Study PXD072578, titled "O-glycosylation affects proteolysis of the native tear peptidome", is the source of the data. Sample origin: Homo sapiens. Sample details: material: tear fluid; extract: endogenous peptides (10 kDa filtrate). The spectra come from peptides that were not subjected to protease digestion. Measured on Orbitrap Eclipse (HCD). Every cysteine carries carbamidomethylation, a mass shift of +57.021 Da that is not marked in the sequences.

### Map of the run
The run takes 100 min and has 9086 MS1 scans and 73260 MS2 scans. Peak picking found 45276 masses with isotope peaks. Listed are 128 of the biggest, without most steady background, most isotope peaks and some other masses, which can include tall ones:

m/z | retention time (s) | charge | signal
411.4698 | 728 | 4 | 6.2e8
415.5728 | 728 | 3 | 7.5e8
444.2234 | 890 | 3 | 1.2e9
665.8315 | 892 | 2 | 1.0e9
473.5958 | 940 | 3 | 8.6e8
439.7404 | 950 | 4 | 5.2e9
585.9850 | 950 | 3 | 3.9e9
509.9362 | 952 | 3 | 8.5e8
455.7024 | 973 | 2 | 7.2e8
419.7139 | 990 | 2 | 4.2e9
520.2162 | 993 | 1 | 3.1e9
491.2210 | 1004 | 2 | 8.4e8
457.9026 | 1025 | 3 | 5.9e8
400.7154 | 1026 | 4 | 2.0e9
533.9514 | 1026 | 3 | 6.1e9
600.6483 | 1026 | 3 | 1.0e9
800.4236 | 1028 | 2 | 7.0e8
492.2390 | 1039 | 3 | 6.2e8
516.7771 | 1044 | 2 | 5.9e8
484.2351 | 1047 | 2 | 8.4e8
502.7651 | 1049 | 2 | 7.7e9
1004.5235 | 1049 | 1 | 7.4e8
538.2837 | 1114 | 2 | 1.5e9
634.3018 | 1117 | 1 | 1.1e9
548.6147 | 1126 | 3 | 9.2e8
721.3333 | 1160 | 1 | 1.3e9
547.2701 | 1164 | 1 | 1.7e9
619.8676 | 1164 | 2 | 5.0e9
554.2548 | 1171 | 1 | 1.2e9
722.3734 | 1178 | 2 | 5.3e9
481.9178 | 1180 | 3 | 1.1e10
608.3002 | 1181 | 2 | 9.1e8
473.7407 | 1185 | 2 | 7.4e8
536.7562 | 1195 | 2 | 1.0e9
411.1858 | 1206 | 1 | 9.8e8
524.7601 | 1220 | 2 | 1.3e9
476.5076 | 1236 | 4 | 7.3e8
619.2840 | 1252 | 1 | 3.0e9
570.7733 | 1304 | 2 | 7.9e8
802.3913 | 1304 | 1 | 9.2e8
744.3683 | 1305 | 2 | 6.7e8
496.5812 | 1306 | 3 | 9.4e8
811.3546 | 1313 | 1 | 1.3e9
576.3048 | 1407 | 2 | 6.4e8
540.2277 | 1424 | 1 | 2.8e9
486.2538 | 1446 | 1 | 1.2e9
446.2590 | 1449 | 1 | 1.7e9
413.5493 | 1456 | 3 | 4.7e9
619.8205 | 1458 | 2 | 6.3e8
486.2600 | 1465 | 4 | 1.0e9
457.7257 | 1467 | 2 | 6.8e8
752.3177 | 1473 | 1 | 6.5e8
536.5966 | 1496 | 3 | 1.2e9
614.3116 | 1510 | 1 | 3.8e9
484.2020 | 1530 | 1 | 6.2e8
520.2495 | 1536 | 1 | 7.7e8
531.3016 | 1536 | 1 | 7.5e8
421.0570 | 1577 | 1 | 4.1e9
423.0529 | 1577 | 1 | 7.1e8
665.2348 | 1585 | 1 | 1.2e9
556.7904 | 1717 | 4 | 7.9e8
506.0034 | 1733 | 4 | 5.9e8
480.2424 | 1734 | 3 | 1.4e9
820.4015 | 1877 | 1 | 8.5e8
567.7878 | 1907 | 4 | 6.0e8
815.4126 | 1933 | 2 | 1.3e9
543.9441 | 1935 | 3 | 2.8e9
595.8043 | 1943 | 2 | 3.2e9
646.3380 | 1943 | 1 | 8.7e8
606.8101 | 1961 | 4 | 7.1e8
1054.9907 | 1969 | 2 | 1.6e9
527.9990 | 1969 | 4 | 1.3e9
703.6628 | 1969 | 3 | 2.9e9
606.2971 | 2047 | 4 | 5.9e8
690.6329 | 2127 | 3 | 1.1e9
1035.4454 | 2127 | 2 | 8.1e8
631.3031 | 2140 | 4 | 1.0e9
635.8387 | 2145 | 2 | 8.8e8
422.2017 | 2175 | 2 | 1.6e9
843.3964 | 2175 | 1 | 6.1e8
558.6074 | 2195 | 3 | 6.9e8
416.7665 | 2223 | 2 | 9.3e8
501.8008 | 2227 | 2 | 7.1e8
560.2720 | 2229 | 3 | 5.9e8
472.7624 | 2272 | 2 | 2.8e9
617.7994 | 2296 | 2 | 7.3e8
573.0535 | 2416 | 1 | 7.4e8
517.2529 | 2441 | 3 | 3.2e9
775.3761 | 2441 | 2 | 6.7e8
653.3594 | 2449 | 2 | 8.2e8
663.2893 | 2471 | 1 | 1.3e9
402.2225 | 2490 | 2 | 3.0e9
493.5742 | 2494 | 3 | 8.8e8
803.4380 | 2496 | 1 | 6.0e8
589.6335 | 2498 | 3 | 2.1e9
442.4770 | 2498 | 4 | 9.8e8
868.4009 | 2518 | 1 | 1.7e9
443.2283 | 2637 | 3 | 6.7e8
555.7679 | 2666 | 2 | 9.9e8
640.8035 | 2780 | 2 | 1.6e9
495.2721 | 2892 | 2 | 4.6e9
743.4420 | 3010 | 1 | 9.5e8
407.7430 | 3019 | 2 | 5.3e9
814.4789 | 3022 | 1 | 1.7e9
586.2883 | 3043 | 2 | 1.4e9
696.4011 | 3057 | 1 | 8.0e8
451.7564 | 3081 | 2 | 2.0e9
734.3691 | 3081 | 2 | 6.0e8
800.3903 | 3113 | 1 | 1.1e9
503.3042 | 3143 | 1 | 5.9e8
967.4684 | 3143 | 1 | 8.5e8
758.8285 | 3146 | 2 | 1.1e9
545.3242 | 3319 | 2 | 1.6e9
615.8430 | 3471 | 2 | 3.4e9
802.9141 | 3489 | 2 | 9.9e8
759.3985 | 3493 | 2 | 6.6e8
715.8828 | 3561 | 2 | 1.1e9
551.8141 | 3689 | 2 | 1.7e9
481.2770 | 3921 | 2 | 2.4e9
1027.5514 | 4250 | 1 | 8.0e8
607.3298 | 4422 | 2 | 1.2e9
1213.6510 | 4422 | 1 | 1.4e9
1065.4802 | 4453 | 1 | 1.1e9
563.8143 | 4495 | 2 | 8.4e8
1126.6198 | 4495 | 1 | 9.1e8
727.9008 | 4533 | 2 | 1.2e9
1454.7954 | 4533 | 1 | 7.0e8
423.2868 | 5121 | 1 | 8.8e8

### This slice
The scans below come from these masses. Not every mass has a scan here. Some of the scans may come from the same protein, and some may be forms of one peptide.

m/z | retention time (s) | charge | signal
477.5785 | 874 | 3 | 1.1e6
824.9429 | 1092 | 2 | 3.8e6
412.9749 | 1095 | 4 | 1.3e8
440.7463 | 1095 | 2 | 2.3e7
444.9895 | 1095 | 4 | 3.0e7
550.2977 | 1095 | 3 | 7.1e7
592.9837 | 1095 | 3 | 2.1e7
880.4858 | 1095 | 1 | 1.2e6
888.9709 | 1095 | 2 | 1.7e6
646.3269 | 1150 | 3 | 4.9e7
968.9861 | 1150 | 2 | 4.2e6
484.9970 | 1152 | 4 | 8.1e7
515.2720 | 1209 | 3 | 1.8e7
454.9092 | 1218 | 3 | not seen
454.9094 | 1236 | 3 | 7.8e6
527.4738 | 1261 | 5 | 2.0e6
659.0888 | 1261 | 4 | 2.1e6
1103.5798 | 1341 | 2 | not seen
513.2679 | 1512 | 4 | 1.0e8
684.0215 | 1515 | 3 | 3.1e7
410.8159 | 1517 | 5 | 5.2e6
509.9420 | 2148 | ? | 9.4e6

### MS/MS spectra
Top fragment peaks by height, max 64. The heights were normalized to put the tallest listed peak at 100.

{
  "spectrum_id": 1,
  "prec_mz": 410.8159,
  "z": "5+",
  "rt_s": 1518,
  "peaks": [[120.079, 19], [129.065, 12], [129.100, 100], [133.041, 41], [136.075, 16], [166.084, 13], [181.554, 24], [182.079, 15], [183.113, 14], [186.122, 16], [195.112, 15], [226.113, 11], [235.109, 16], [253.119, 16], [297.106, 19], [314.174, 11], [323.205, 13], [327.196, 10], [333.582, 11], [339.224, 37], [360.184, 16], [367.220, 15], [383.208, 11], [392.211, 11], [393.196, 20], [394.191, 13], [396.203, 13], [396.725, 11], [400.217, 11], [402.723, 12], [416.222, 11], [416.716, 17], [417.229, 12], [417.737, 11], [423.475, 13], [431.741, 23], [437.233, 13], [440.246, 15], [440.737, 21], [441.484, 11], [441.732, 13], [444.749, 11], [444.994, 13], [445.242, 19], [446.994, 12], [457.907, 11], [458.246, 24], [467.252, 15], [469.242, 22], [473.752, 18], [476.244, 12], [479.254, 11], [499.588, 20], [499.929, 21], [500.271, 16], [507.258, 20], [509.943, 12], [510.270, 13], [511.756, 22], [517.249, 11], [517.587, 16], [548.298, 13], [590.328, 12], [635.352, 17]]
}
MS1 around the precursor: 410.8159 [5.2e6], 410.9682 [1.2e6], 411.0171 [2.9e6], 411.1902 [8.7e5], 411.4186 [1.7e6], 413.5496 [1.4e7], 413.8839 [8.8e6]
Fragment assignments:
| m/z | ion |
|---|---|
| 417.74 | y7 2+ |
| 360.18 | b4 |
| 507.26 | b5 |
| 635.35 | b6 |
| 431.74 | b9 2+ |
| 511.76 | b10 2+ |
| 120.08 | imm(F) |
| 133.04 | imm(C(cam)) |
Possible peptides: {"SGKSFKAGVCPPKKSAQCL": 0.90}
Protein: Antileukoproteinase (SLPI, P03973)

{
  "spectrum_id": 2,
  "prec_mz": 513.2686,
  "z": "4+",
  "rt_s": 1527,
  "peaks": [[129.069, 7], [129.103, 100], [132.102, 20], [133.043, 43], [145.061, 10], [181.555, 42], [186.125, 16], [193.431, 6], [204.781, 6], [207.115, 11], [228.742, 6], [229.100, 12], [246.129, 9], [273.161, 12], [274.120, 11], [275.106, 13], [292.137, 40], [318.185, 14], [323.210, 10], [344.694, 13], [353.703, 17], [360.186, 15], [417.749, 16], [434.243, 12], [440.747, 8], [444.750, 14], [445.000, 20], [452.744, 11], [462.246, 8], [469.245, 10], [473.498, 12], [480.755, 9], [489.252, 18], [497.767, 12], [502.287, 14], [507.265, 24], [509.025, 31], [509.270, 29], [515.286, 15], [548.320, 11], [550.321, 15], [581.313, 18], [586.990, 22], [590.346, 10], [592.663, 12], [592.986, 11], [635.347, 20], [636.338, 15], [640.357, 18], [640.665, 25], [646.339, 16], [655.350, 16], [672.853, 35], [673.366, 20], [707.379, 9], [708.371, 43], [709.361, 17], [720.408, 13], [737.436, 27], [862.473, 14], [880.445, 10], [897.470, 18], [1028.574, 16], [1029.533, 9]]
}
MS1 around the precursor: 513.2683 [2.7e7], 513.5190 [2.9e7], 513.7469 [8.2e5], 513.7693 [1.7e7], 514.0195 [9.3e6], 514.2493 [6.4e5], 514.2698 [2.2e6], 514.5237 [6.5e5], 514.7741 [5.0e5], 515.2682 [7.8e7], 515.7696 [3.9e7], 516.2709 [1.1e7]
Same neutral mass as scan 1, in a different charge state and at about the same time. The peaks in common include that scan's b4, b5 and b6.
Fragment assignments:
| m/z | ion |
|---|---|
| 132.10 | y1 |
| 292.14 | y2 |
| 1028.57 | y9 |
| 708.37 | y13 2+ |
| 515.29 | y14 3+ |
| 145.06 | b2 |
| 273.16 | b3 |
| 360.19 | b4 |
| 507.27 | b5 |
| 635.35 | b6 |
| 318.19 | b6 2+ |
| 353.70 | b7 2+ |
| 862.47 | b9 |
| 672.85 | b13 2+ |
| 586.99 | b17 3+ |
| 880.45 | y16-H2O 2+ |
| 489.25 | b5-H2O |
| 344.69 | b7-H2O 2+ |
| 509.03 | precursor-NH3 4+ |
| 323.21 | internal-PPK |
| 434.24 | internal-SFKA |
| 133.04 | imm(C(cam)) |
Possible peptides: {"SGKSFKAGVCPPKKSAQCL": 0.99}
Protein: Antileukoproteinase (SLPI, P03973)

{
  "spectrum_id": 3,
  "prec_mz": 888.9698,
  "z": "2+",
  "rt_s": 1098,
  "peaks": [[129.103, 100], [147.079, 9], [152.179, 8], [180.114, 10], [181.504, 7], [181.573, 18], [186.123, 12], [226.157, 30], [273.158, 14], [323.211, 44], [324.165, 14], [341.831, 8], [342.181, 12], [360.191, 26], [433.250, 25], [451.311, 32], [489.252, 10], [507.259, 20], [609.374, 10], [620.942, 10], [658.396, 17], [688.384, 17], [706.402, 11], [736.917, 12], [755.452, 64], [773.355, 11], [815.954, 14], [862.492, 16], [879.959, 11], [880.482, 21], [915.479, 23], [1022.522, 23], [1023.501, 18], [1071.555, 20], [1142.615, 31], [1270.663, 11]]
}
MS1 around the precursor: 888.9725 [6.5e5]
Against scan 2, the neutral mass is about 273.12 Da lighter. Shared peaks include scan 2's b3, b4, b5 and b9. Shifted by that mass: scan 2's y9 to 755.45 (y7 here).
Fragment assignments:
| m/z | ion |
|---|---|
| 147.08 | y1 |
| 433.25 | y4 |
| 658.40 | y6 |
| 755.45 | y7 |
| 915.48 | y8 |
| 1071.56 | y10 |
| 1142.62 | y11 |
| 273.16 | b3 |
| 360.19 | b4 |
| 507.26 | b5 |
| 706.40 | b7 |
| 862.49 | b9 |
| 1022.52 | b10 |
| 736.92 | b14 2+ |
| 815.95 | b16 2+ |
| 342.18 | b4-H2O |
| 489.25 | b5-H2O |
| 688.38 | b7-H2O |
| 880.48 | precursor-NH3 2+ |
| 226.16 | internal-PK |
| 323.21 | internal-PPK |
| 451.31 | internal-PPKK |
Possible peptides: {"SGKSFKAGVCPPKKSAQ": 0.99}
Protein: Antileukoproteinase (SLPI, P03973)

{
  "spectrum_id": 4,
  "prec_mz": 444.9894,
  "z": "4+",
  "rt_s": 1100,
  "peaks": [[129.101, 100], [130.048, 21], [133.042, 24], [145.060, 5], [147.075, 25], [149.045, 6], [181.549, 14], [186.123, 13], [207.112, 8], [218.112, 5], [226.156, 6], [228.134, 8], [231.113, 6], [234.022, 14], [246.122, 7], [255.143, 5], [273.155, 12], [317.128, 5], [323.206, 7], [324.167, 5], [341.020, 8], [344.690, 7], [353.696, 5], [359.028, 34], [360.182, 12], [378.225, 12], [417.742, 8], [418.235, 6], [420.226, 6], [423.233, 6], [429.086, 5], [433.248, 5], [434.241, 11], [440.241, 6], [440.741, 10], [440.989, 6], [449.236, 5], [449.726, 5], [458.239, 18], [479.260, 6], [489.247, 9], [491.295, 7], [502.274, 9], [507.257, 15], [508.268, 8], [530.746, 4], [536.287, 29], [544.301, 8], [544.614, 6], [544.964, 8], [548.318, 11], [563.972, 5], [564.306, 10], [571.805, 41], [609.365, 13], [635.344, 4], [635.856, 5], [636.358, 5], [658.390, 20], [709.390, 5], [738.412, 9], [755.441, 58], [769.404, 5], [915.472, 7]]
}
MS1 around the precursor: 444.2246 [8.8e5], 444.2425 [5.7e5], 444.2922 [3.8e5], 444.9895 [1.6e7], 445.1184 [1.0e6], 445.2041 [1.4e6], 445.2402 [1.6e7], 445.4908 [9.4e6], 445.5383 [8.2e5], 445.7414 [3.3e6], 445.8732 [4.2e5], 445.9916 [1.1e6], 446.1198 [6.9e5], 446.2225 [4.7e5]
The same neutral mass as scan 3, at another charge and at about the same time. Recurring here: that scan's b3, b4, b5, y1, y4, y6, y7 and y8.
Fragment assignments:
| m/z | ion |
|---|---|
| 147.08 | y1 |
| 218.11 | y2 |
| 433.25 | y4 |
| 658.39 | y6 |
| 755.44 | y7 |
| 378.23 | y7 2+ |
| 915.47 | y8 |
| 458.24 | y8 2+ |
| 536.29 | y10 2+ |
| 571.81 | y11 2+ |
| 635.86 | y12 2+ |
| 709.39 | y13 2+ |
| 502.27 | y14 3+ |
| 544.96 | y15 3+ |
| 563.97 | y16 3+ |
| 145.06 | b2 |
| 273.16 | b3 |
| 360.18 | b4 |
| 507.26 | b5 |
| 635.34 | b6 |
| 353.70 | b7 2+ |
| 255.14 | b8 3+ |
| 544.30 | b16 3+ |
| 130.05 | y1-NH3 |
| 738.41 | y7-NH3 |
| 449.24 | y8-H2O 2+ |
| 449.73 | y8-NH3 2+ |
| 489.25 | b5-H2O |
| 344.69 | b7-H2O 2+ |
| 423.23 | b9-NH3 2+ |
| 479.26 | a5 |
| 440.74 | precursor-NH3 4+ |
| 186.12 | internal-GK |
| 226.16 | internal-PK |
| 228.13 | internal-AGV |
| 317.13 | internal-GVC |
| 323.21 | internal-PPK |
| 420.23 | internal-GKSF |
| 434.24 | internal-SFKA |
| 491.30 | internal-KSFK |
| 133.04 | imm(C(cam)) |
| 440.99 | precursor-NH3 4+ isotope |
| 564.31 | y16 3+ isotope |
| 636.36 | y12 2+ isotope |
Possible peptides: {"SGKSFKAGVCPPKKSAQ": 0.99}
Protein: Antileukoproteinase (SLPI, P03973)

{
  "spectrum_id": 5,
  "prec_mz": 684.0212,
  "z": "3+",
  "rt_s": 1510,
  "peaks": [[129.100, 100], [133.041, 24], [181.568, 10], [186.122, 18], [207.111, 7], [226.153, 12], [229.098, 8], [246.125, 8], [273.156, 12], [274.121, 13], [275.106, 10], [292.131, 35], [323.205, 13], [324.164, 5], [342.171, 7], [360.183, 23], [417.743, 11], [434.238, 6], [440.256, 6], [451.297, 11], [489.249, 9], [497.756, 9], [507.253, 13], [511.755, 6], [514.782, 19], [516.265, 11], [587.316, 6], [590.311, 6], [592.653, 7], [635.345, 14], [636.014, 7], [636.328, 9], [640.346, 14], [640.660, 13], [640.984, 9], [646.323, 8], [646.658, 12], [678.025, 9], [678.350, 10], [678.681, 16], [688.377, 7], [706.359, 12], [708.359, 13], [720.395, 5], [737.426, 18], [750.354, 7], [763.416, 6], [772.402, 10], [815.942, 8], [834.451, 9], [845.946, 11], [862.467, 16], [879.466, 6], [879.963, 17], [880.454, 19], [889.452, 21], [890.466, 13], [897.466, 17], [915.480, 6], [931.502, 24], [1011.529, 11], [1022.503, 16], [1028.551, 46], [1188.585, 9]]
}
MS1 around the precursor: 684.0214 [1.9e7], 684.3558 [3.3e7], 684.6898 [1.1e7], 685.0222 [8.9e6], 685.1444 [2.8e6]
The same neutral mass as scan 1, at another charge and at about the same time. Shared peaks include scan 1's b4, b5, b6 and b10 2+.
Fragment assignments:
| m/z | ion |
|---|---|
| 292.13 | y2 |
| 706.36 | y6 |
| 834.45 | y7 |
| 931.50 | y8 |
| 1028.55 | y9 |
| 514.78 | y9 2+ |
| 1188.59 | y10 |
| 708.36 | y13 2+ |
| 772.40 | y14 2+ |
| 845.95 | y15 2+ |
| 889.45 | y16 2+ |
| 273.16 | b3 |
| 360.18 | b4 |
| 507.25 | b5 |
| 635.35 | b6 |
| 763.42 | b8 |
| 862.47 | b9 |
| 1022.50 | b10 |
| 511.76 | b10 2+ |
| 815.94 | b16 2+ |
| 879.96 | b17 2+ |
| 274.12 | y2-H2O |
| 1011.53 | y9-NH3 |
| 880.45 | y16-H2O 2+ |
| 342.17 | b4-H2O |
| 489.25 | b5-H2O |
| 688.38 | b7-H2O |
| 678.03 | precursor-H2O 3+ |
| 678.35 | precursor-NH3 3+ |
| 186.12 | internal-GK |
| 226.15 | internal-PK |
| 323.21 | internal-PPK |
| 434.24 | internal-SFKA |
| 451.30 | internal-PPKK |
| 133.04 | imm(C(cam)) |
| 678.68 | precursor-NH3 3+ isotope |
Possible peptides: {"SGKSFKAGVCPPKKSAQCL": 0.99}
Protein: Antileukoproteinase (SLPI, P03973)

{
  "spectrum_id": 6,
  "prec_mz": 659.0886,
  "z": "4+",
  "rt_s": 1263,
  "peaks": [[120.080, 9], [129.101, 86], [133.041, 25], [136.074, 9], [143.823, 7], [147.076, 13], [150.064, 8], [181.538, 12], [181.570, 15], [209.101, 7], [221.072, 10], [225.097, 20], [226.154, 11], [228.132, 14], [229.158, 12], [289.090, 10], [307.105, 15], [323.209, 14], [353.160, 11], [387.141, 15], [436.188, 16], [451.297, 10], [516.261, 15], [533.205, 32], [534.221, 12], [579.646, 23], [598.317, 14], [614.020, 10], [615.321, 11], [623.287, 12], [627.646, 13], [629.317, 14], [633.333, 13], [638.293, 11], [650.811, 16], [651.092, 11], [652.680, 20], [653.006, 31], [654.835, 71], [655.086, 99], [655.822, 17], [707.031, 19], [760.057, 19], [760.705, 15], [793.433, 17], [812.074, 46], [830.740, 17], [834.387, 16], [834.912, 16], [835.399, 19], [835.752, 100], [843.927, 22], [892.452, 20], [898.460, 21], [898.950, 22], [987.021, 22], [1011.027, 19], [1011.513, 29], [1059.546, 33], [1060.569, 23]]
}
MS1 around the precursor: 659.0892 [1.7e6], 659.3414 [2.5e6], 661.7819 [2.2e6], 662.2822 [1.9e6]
Fragment assignments:
| m/z | ion |
|---|---|
| 147.08 | y1 |
| 307.11 | y2 |
| 533.21 | y4 |
| 834.39 | y13 2+ |
| 898.46 | y14 2+ |
| 1011.03 | y16 2+ |
| 1059.55 | y17 2+ |
| 760.06 | y18 3+ |
| 812.07 | y20 3+ |
| 835.75 | y21 3+ |
| 516.26 | b5 |
| 987.02 | b17 2+ |
| 120.08 | b3-H2O 2+ |
| 654.84 | precursor-NH3 4+ |
| 228.13 | internal-AGV |
| 323.21 | internal-PPK |
| 133.04 | imm(C(cam)) |
| 136.07 | imm(Y) |
| 655.09 | precursor-NH3 4+ isotope |
Possible peptides: {"KAGVCPPKKSAQCLRYKKPECQ": 0.99}
Protein: Antileukoproteinase (SLPI, P03973)

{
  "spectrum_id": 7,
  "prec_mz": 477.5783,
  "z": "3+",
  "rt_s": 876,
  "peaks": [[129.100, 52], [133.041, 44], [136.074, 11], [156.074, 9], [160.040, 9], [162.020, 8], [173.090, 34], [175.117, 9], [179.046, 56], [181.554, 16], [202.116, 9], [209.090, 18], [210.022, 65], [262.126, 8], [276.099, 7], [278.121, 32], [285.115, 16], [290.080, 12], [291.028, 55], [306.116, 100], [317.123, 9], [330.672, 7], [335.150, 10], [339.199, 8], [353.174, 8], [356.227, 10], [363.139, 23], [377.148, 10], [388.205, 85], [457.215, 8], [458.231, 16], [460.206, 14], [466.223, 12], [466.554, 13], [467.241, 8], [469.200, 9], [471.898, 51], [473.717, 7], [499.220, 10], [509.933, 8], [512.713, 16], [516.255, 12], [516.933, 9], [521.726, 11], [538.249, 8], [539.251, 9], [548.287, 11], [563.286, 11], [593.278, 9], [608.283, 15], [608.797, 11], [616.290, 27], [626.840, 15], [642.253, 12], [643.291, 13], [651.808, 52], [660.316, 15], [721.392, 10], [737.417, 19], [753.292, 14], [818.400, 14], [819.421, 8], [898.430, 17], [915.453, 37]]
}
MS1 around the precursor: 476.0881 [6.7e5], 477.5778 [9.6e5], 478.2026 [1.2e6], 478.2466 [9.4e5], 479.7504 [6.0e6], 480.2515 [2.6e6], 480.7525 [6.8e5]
Fragment assignments:
| m/z | ion |
|---|---|
| 179.05 | y1 |
| 593.28 | y5 |
| 818.40 | y7 |
| 915.45 | y8 |
| 458.23 | y8 2+ |
| 538.25 | y9 2+ |
| 616.29 | y11 2+ |
| 651.81 | y12 2+ |
| 356.23 | b4 |
| 516.26 | b5 |
| 626.84 | b12 2+ |
| 290.08 | y2-NH3 |
| 898.43 | y8-NH3 |
| 643.29 | y12-NH3 2+ |
| 339.20 | b4-NH3 |
| 499.22 | b5-NH3 |
| 471.90 | precursor-NH3 3+ |
| 317.12 | internal-GVC |
| 133.04 | imm(C(cam)) |
Possible peptides: {"KAGVCPPKKSAQC": 0.99}
Protein: Antileukoproteinase (SLPI, P03973)

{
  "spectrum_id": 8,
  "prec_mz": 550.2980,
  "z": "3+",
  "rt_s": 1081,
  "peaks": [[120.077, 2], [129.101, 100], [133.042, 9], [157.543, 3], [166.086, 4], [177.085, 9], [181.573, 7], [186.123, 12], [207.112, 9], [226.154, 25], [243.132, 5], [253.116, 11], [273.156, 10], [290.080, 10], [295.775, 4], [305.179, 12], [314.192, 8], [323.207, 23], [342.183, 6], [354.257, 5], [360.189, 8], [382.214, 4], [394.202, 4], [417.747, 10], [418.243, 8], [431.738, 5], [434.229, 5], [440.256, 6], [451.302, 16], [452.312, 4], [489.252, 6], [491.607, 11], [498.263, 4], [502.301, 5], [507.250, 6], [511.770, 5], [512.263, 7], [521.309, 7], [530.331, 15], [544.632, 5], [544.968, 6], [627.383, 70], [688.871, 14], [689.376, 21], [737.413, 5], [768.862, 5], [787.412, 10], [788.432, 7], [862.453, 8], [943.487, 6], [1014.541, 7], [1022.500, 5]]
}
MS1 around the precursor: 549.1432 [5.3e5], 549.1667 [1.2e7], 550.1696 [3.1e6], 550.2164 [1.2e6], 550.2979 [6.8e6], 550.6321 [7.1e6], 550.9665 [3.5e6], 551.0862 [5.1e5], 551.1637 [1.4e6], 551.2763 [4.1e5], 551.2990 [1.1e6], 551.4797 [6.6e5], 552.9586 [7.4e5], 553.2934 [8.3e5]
Against scan 3, this peptide measures about 128.05 Da lighter. The peaks in common include scan 3's b3, b4, b5 and b10. Moved by the same mass: that scan's y6 to 530.33 (y5 here), y8 to 787.41 (y7 here), y10 to 943.49 (y9 here), y11 to 1014.54 (y10 here).
Fragment assignments:
| m/z | ion |
|---|---|
| 177.09 | y2 |
| 305.18 | y3 |
| 530.33 | y5 |
| 627.38 | y6 |
| 314.19 | y6 2+ |
| 787.41 | y7 |
| 394.20 | y7 2+ |
| 943.49 | y9 |
| 1014.54 | y10 |
| 688.87 | y13 2+ |
| 273.16 | b3 |
| 360.19 | b4 |
| 507.25 | b5 |
| 382.21 | b8 2+ |
| 431.74 | b9 2+ |
| 1022.50 | b10 |
| 342.18 | b4-H2O |
| 489.25 | b5-H2O |
| 544.63 | precursor-NH3 3+ |
| 323.21 | internal-PPK |
| 451.30 | internal-PPKK |
| 133.04 | imm(C(cam)) |
| 544.97 | precursor-NH3 3+ isotope |
| 689.38 | y13 2+ isotope |
Possible peptides: {"SGKSFKAGVCPPKKSA": 0.99}
Protein: Antileukoproteinase (SLPI, P03973)

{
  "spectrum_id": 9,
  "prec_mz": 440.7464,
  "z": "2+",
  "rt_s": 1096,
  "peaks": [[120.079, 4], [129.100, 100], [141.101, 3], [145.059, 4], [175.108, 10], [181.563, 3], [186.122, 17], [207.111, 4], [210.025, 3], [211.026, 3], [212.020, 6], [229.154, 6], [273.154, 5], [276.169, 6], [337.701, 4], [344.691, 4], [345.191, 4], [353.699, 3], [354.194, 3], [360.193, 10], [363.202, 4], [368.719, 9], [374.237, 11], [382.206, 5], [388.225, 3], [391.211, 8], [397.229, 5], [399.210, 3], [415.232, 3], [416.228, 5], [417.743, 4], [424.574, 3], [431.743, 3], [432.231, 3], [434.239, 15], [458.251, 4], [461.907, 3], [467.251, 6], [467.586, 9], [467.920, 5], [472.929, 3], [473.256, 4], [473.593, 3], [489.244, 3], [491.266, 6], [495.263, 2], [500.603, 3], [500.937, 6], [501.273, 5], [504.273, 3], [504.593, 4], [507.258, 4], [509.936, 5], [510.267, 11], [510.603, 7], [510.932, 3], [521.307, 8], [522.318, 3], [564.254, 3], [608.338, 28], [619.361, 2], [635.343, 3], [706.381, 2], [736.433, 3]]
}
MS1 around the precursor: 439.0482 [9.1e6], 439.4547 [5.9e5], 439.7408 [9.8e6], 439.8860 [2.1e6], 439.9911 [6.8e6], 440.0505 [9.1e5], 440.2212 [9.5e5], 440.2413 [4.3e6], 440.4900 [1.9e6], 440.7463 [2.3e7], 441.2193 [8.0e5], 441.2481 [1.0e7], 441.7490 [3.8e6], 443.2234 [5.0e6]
Against scan 8, the neutral mass is about 768.39 Da lighter. Recurring here: scan 8's b3, b4, b5 and b8 2+.
Fragment assignments:
| m/z | ion |
|---|---|
| 175.11 | y2 |
| 374.24 | y4 |
| 521.31 | y5 |
| 608.34 | y6 |
| 736.43 | y7 |
| 368.72 | y7 2+ |
| 397.23 | y8 2+ |
| 145.06 | b2 |
| 273.15 | b3 |
| 360.19 | b4 |
| 507.26 | b5 |
| 635.34 | b6 |
| 706.38 | b7 |
| 353.70 | b7 2+ |
| 382.21 | b8 2+ |
| 504.27 | y5-NH3 |
| 388.23 | y8-H2O 2+ |
| 489.24 | b5-H2O |
| 344.69 | b7-H2O 2+ |
| 431.74 | precursor-H2O 2+ |
| 432.23 | precursor-NH3 2+ |
| 345.19 | internal-KSF-H2O |
| 363.20 | internal-KSF |
| 434.24 | internal-SFKA |
| 120.08 | imm(F) |
Possible peptides: {"SGKSFKAGV": 0.99}
Protein: Antileukoproteinase (SLPI, P03973)

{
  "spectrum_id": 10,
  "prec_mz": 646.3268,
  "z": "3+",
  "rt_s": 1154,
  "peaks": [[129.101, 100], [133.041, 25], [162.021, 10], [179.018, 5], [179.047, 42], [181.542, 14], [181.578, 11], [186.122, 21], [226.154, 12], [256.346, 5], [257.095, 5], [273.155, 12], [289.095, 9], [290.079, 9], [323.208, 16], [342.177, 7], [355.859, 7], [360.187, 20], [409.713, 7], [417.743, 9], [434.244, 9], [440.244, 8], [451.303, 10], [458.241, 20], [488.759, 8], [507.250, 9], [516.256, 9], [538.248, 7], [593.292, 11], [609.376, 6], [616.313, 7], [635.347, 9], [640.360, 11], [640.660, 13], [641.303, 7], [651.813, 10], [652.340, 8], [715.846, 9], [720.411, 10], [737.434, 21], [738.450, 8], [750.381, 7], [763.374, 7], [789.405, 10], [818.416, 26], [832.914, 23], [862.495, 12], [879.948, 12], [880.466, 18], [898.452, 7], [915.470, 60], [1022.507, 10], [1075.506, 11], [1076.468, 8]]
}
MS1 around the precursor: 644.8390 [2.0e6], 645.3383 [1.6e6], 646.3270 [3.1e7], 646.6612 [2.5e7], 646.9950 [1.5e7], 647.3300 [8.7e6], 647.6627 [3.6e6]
Against scan 5, this peptide measures about 113.08 Da lighter. Recurring here: that scan's b3, b4, b5, b6 and b10. Shifted by that mass, divided by the ion's charge: that scan's y2 to 179.05 (y1 here), y8 to 818.42 (y7 here), y9 to 915.47 (y8 here), y9 2+ to 458.24 (y8 2+ here), y10 to 1075.51 (y9 here).
Fragment assignments:
| m/z | ion |
|---|---|
| 179.05 | y1 |
| 818.42 | y7 |
| 409.71 | y7 2+ |
| 915.47 | y8 |
| 458.24 | y8 2+ |
| 1075.51 | y9 |
| 538.25 | y9 2+ |
| 651.81 | y12 2+ |
| 789.41 | y14 2+ |
| 832.91 | y15 2+ |
| 273.16 | b3 |
| 360.19 | b4 |
| 507.25 | b5 |
| 635.35 | b6 |
| 862.50 | b9 |
| 1022.51 | b10 |
| 289.10 | y2-H2O |
| 290.08 | y2-NH3 |
| 898.45 | y8-NH3 |
| 342.18 | b4-H2O |
| 640.66 | precursor-NH3 3+ |
| 186.12 | internal-GK |
| 226.15 | internal-PK |
| 323.21 | internal-PPK |
| 451.30 | internal-PPKK |
| 133.04 | imm(C(cam)) |
Possible peptides: {"SGKSFKAGVCPPKKSAQC": 0.90}
Protein: Antileukoproteinase (SLPI, P03973)

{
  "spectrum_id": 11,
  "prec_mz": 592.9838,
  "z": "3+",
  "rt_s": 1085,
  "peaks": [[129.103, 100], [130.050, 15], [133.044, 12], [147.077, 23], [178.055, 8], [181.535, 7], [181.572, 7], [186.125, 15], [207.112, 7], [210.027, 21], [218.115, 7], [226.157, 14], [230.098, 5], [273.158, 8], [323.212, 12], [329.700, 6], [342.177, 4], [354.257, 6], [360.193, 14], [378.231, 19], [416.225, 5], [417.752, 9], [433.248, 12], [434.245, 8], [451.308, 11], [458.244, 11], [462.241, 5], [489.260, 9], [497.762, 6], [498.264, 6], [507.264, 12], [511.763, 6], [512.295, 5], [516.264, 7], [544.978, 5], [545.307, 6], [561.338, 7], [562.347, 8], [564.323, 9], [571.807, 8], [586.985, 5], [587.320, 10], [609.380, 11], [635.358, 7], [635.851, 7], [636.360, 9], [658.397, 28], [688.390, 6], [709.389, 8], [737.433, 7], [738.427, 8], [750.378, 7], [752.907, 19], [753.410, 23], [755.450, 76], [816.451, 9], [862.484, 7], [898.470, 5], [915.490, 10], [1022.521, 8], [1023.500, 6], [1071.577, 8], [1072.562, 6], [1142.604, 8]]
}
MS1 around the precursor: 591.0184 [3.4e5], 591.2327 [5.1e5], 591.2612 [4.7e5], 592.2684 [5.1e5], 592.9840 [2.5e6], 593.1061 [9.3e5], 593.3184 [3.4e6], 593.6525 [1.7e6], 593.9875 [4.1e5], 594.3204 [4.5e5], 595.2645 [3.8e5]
The same neutral mass as scan 4, in a different charge state and at about the same time. Shared peaks include scan 4's y6, y7, y7 2+, y8, y8 2+, y11 2+, y12 2+ and y13 2+.
Fragment assignments:
| m/z | ion |
|---|---|
| 147.08 | y1 |
| 218.12 | y2 |
| 433.25 | y4 |
| 561.34 | y5 |
| 658.40 | y6 |
| 329.70 | y6 2+ |
| 755.45 | y7 |
| 378.23 | y7 2+ |
| 915.49 | y8 |
| 458.24 | y8 2+ |
| 1071.58 | y10 |
| 1142.60 | y11 |
| 571.81 | y11 2+ |
| 635.85 | y12 2+ |
| 709.39 | y13 2+ |
| 752.91 | y14 2+ |
| 273.16 | b3 |
| 360.19 | b4 |
| 507.26 | b5 |
| 635.36 | b6 |
| 862.48 | b9 |
| 1022.52 | b10 |
| 511.76 | b10 2+ |
| 130.05 | y1-NH3 |
| 416.23 | y4-NH3 |
| 737.43 | y7-H2O |
| 738.43 | y7-NH3 |
| 898.47 | y8-NH3 |
| 342.18 | b4-H2O |
| 489.26 | b5-H2O |
| 688.39 | b7-H2O |
| 586.99 | precursor-H2O 3+ |
| 587.32 | precursor-NH3 3+ |
| 186.13 | internal-GK |
| 226.16 | internal-PK |
| 323.21 | internal-PPK |
| 434.25 | internal-SFKA |
| 451.31 | internal-PPKK |
| 609.38 | internal-PPKKSA |
| 133.04 | imm(C(cam)) |
| 753.41 | y14 2+ isotope |
Possible peptides: {"SGKSFKAGVCPPKKSAQ": 0.99}
Protein: Antileukoproteinase (SLPI, P03973)

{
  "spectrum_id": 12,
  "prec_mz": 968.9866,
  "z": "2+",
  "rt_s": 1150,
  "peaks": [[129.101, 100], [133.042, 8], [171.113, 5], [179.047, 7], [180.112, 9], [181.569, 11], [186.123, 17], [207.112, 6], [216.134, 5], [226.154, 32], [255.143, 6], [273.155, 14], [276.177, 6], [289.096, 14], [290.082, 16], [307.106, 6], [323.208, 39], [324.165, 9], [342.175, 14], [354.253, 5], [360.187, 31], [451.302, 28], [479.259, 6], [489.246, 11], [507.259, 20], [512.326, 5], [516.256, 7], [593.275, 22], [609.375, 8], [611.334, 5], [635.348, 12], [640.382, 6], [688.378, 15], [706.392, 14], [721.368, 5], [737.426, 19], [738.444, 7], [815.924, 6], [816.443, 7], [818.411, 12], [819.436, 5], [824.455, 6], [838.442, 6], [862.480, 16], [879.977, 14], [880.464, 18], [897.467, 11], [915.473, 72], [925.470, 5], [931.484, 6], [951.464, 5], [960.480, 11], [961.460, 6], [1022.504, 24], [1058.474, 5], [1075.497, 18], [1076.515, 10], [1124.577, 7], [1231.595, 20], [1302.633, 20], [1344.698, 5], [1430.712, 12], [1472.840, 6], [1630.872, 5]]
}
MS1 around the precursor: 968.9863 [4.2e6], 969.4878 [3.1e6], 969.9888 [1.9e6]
Same neutral mass as scan 10, at another charge and at about the same time. Recurring here: that scan's b5, b6, b9, b10, y1, y7, y8 and y9.
Fragment assignments:
| m/z | ion |
|---|---|
| 179.05 | y1 |
| 307.11 | y2 |
| 593.28 | y5 |
| 721.37 | y6 |
| 818.41 | y7 |
| 915.47 | y8 |
| 1075.50 | y9 |
| 1231.60 | y11 |
| 1302.63 | y12 |
| 1430.71 | y13 |
| 925.47 | y17 2+ |
| 273.16 | b3 |
| 360.19 | b4 |
| 507.26 | b5 |
| 635.35 | b6 |
| 706.39 | b7 |
| 862.48 | b9 |
| 1022.50 | b10 |
| 1344.70 | b13 |
| 1630.87 | b16 |
| 879.98 | b17 2+ |
| 289.10 | y2-H2O |
| 290.08 | y2-NH3 |
| 897.47 | y8-H2O |
| 1058.47 | y9-NH3 |
| 255.14 | b3-H2O |
| 342.18 | b4-H2O |
| 489.25 | b5-H2O |
| 688.38 | b7-H2O |
| 479.26 | a5 |
| 960.48 | precursor-NH3 2+ |
| 186.12 | internal-GK |
| 216.13 | internal-KS |
| 226.15 | internal-PK |
| 323.21 | internal-PPK |
| 451.30 | internal-PPKK |
| 609.38 | internal-PPKKSA |
| 640.38 | internal-PKKSAQ |
| 133.04 | imm(C(cam)) |
Possible peptides: {"SGKSFKAGVCPPKKSAQC": 0.99}
Protein: Antileukoproteinase (SLPI, P03973)

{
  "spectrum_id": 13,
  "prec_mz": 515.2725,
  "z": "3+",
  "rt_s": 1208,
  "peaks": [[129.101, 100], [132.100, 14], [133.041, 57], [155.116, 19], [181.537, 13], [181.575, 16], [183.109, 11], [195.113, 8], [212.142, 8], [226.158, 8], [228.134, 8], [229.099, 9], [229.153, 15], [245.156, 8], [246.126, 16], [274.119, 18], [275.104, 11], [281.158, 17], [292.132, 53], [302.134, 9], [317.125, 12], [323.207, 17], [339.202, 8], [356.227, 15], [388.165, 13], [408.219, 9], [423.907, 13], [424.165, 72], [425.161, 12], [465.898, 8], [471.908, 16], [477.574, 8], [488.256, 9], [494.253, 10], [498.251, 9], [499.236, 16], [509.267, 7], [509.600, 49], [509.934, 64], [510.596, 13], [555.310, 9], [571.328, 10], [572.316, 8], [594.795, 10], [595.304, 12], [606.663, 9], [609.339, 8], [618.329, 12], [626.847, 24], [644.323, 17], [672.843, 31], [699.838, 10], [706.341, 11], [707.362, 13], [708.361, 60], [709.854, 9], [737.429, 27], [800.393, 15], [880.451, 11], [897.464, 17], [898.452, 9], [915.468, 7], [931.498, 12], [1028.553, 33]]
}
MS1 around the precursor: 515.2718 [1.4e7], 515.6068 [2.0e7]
Relative to scan 7, the neutral mass is about 113.08 Da heavier. The peaks in common include that scan's b4 and b12 2+. Moved by the same mass, divided by the ion's charge: that scan's y1 to 292.13 (y2 here), y7 to 931.50 (y8 here), y8 to 1028.55 (y9 here), y9 2+ to 594.80 (y10 2+ here), y11 2+ to 672.84 (y12 2+ here).
Fragment assignments:
| m/z | ion |
|---|---|
| 132.10 | y1 |
| 292.13 | y2 |
| 706.34 | y6 |
| 931.50 | y8 |
| 1028.55 | y9 |
| 594.80 | y10 2+ |
| 644.32 | y11 2+ |
| 672.84 | y12 2+ |
| 708.36 | y13 2+ |
| 356.23 | b4 |
| 626.85 | b12 2+ |
| 274.12 | y2-H2O |
| 699.84 | y13-NH3 2+ |
| 183.11 | b2-NH3 |
| 339.20 | b4-NH3 |
| 498.25 | b5-H2O |
| 499.24 | b5-NH3 |
| 595.30 | b6-H2O |
| 618.33 | b12-NH3 2+ |
| 509.27 | precursor-H2O 3+ |
| 509.60 | precursor-NH3 3+ |
| 228.13 | internal-AGV |
| 317.13 | internal-GVC |
| 323.21 | internal-PPK |
| 388.17 | internal-AGVC |
| 133.04 | imm(C(cam)) |
| 509.93 | precursor-NH3 3+ isotope |
Possible peptides: {"KAGVCPPKKSAQCL": 0.99}
Protein: Antileukoproteinase (SLPI, P03973)

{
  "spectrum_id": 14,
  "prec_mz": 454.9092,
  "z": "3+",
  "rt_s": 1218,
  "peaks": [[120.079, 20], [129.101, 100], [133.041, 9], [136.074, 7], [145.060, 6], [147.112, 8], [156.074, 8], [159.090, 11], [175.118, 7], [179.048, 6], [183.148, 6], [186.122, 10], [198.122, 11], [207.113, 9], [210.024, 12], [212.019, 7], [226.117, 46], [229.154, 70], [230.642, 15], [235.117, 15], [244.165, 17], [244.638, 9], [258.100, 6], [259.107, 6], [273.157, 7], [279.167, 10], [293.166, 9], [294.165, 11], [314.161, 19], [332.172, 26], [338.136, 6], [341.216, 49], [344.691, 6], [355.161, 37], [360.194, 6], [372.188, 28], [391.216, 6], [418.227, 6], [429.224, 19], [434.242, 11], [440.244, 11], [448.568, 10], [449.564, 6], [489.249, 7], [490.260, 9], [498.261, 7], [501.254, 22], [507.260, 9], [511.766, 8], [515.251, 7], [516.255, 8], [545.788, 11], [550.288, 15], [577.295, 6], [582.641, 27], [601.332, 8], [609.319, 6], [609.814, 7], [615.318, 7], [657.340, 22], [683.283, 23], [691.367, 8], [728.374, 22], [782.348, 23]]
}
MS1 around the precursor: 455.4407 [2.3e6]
Relative to scan 8, this peptide measures about 286.17 Da lighter. Recurring here: scan 8's b3, b4 and b5. Shifted by that mass, divided by the ion's charge: scan 8's y5 to 244.17 (y2 here), y6 to 341.22 (y3 here), y7 to 501.25 (y4 here), y10 to 728.37 (y7 here), y13 2+ to 545.79 (y10 2+ here).
Fragment assignments:
| m/z | ion |
|---|---|
| 147.11 | y1 |
| 244.17 | y2 |
| 341.22 | y3 |
| 501.25 | y4 |
| 657.34 | y6 |
| 728.37 | y7 |
| 545.79 | y10 2+ |
| 145.06 | b2 |
| 273.16 | b3 |
| 360.19 | b4 |
| 507.26 | b5 |
| 511.77 | b10 2+ |
| 129.10 | y1-H2O |
| 601.33 | y11-NH3 2+ |
| 489.25 | b5-H2O |
| 344.69 | b7-H2O 2+ |
| 434.24 | internal-SFKA |
| 120.08 | imm(F) |
| 133.04 | imm(C(cam)) |
Possible peptides: {"SGKSFKAGVCPPK": 0.99}
Protein: Antileukoproteinase (SLPI, P03973)

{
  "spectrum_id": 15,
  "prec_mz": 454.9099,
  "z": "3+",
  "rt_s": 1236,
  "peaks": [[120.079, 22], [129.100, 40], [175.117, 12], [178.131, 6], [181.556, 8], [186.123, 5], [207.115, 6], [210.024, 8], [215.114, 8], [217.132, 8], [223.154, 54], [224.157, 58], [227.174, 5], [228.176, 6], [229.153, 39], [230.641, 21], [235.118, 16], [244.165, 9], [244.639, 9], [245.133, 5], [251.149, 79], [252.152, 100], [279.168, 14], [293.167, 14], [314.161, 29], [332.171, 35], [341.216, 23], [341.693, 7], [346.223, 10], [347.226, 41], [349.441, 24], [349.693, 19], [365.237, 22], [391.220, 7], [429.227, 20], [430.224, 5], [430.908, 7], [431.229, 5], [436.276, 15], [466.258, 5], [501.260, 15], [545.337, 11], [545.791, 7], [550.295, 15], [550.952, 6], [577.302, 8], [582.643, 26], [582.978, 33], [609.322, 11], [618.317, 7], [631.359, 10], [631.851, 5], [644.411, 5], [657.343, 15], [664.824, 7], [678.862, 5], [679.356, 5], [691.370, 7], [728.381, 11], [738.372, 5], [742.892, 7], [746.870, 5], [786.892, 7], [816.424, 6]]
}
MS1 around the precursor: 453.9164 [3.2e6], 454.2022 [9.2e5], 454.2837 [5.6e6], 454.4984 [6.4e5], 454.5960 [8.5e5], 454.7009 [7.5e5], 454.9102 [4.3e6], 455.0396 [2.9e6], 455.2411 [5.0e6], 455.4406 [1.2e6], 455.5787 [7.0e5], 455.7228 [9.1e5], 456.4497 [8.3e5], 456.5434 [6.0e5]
Same precursor as scan 14 and at about the same time. Shared peaks include that scan's y2, y3, y6, y7 and y10 2+.
Fragment assignments:
| m/z | ion |
|---|---|
| 244.17 | y2 |
| 341.22 | y3 |
| 657.34 | y6 |
| 728.38 | y7 |
| 545.79 | y10 2+ |
| 618.32 | b6-NH3 |
| 120.08 | imm(F) |
Possible peptides: {"SGKSFKAGVCPPK": 0.90}
Protein: Antileukoproteinase (SLPI, P03973)

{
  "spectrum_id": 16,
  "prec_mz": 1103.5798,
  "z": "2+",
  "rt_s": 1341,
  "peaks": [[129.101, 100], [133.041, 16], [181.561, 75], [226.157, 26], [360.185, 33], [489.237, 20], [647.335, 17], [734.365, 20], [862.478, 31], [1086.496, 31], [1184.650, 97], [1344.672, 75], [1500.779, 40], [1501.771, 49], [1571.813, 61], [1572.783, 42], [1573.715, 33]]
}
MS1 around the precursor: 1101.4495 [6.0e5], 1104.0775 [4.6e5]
Relative to scan 2, the neutral mass is about 156.10 Da heavier. Shared peaks include scan 2's b4 and b9. Moved by the same mass: that scan's y9 to 1184.65 (y10 here).
Fragment assignments:
| m/z | ion |
|---|---|
| 647.34 | y5 |
| 734.37 | y6 |
| 1184.65 | y10 |
| 1344.67 | y11 |
| 1500.78 | y13 |
| 1571.81 | y14 |
| 360.19 | b4 |
| 862.48 | b9 |
| 489.24 | b5-H2O |
| 226.16 | internal-PK |
| 1501.77 | y13 isotope |
Possible peptides: {"SGKSFKAGVCPPKKSAQCLR": 0.90}
Protein: Antileukoproteinase (SLPI, P03973)

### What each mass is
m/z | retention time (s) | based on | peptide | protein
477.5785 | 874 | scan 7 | KAGVCPPKKSAQC | SLPI
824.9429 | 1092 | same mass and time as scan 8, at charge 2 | SGKSFKAGVCPPKKSA | SLPI
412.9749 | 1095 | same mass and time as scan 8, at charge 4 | SGKSFKAGVCPPKKSA | SLPI
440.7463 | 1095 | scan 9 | SGKSFKAGV | SLPI
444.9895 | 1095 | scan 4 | SGKSFKAGVCPPKKSAQ | SLPI
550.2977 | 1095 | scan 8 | SGKSFKAGVCPPKKSA | SLPI
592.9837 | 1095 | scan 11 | SGKSFKAGVCPPKKSAQ | SLPI
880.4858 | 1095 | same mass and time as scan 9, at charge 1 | SGKSFKAGV | SLPI
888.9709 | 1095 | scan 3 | SGKSFKAGVCPPKKSAQ | SLPI
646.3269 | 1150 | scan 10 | SGKSFKAGVCPPKKSAQC | SLPI
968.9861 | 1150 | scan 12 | SGKSFKAGVCPPKKSAQC | SLPI
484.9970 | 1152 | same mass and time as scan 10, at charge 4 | SGKSFKAGVCPPKKSAQC | SLPI
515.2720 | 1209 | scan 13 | KAGVCPPKKSAQCL | SLPI
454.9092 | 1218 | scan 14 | SGKSFKAGVCPPK | SLPI
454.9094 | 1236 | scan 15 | SGKSFKAGVCPPK | SLPI
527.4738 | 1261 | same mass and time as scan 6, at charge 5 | KAGVCPPKKSAQCLRYKKPECQ | SLPI
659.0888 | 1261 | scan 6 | KAGVCPPKKSAQCLRYKKPECQ | SLPI
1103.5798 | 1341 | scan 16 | SGKSFKAGVCPPKKSAQCLR | SLPI
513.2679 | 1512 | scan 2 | SGKSFKAGVCPPKKSAQCL | SLPI
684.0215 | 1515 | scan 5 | SGKSFKAGVCPPKKSAQCL | SLPI
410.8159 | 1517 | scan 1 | SGKSFKAGVCPPKKSAQCL | SLPI
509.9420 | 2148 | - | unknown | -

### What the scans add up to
- Scans 1, 2, 3, 4, 5, 6, 7, 8, 9, 10, 11, 12, 13, 14, 15 and 16: 10 peptides of Antileukoproteinase (SLPI, P03973). These scans cover residues 26-52 of its 132 residues.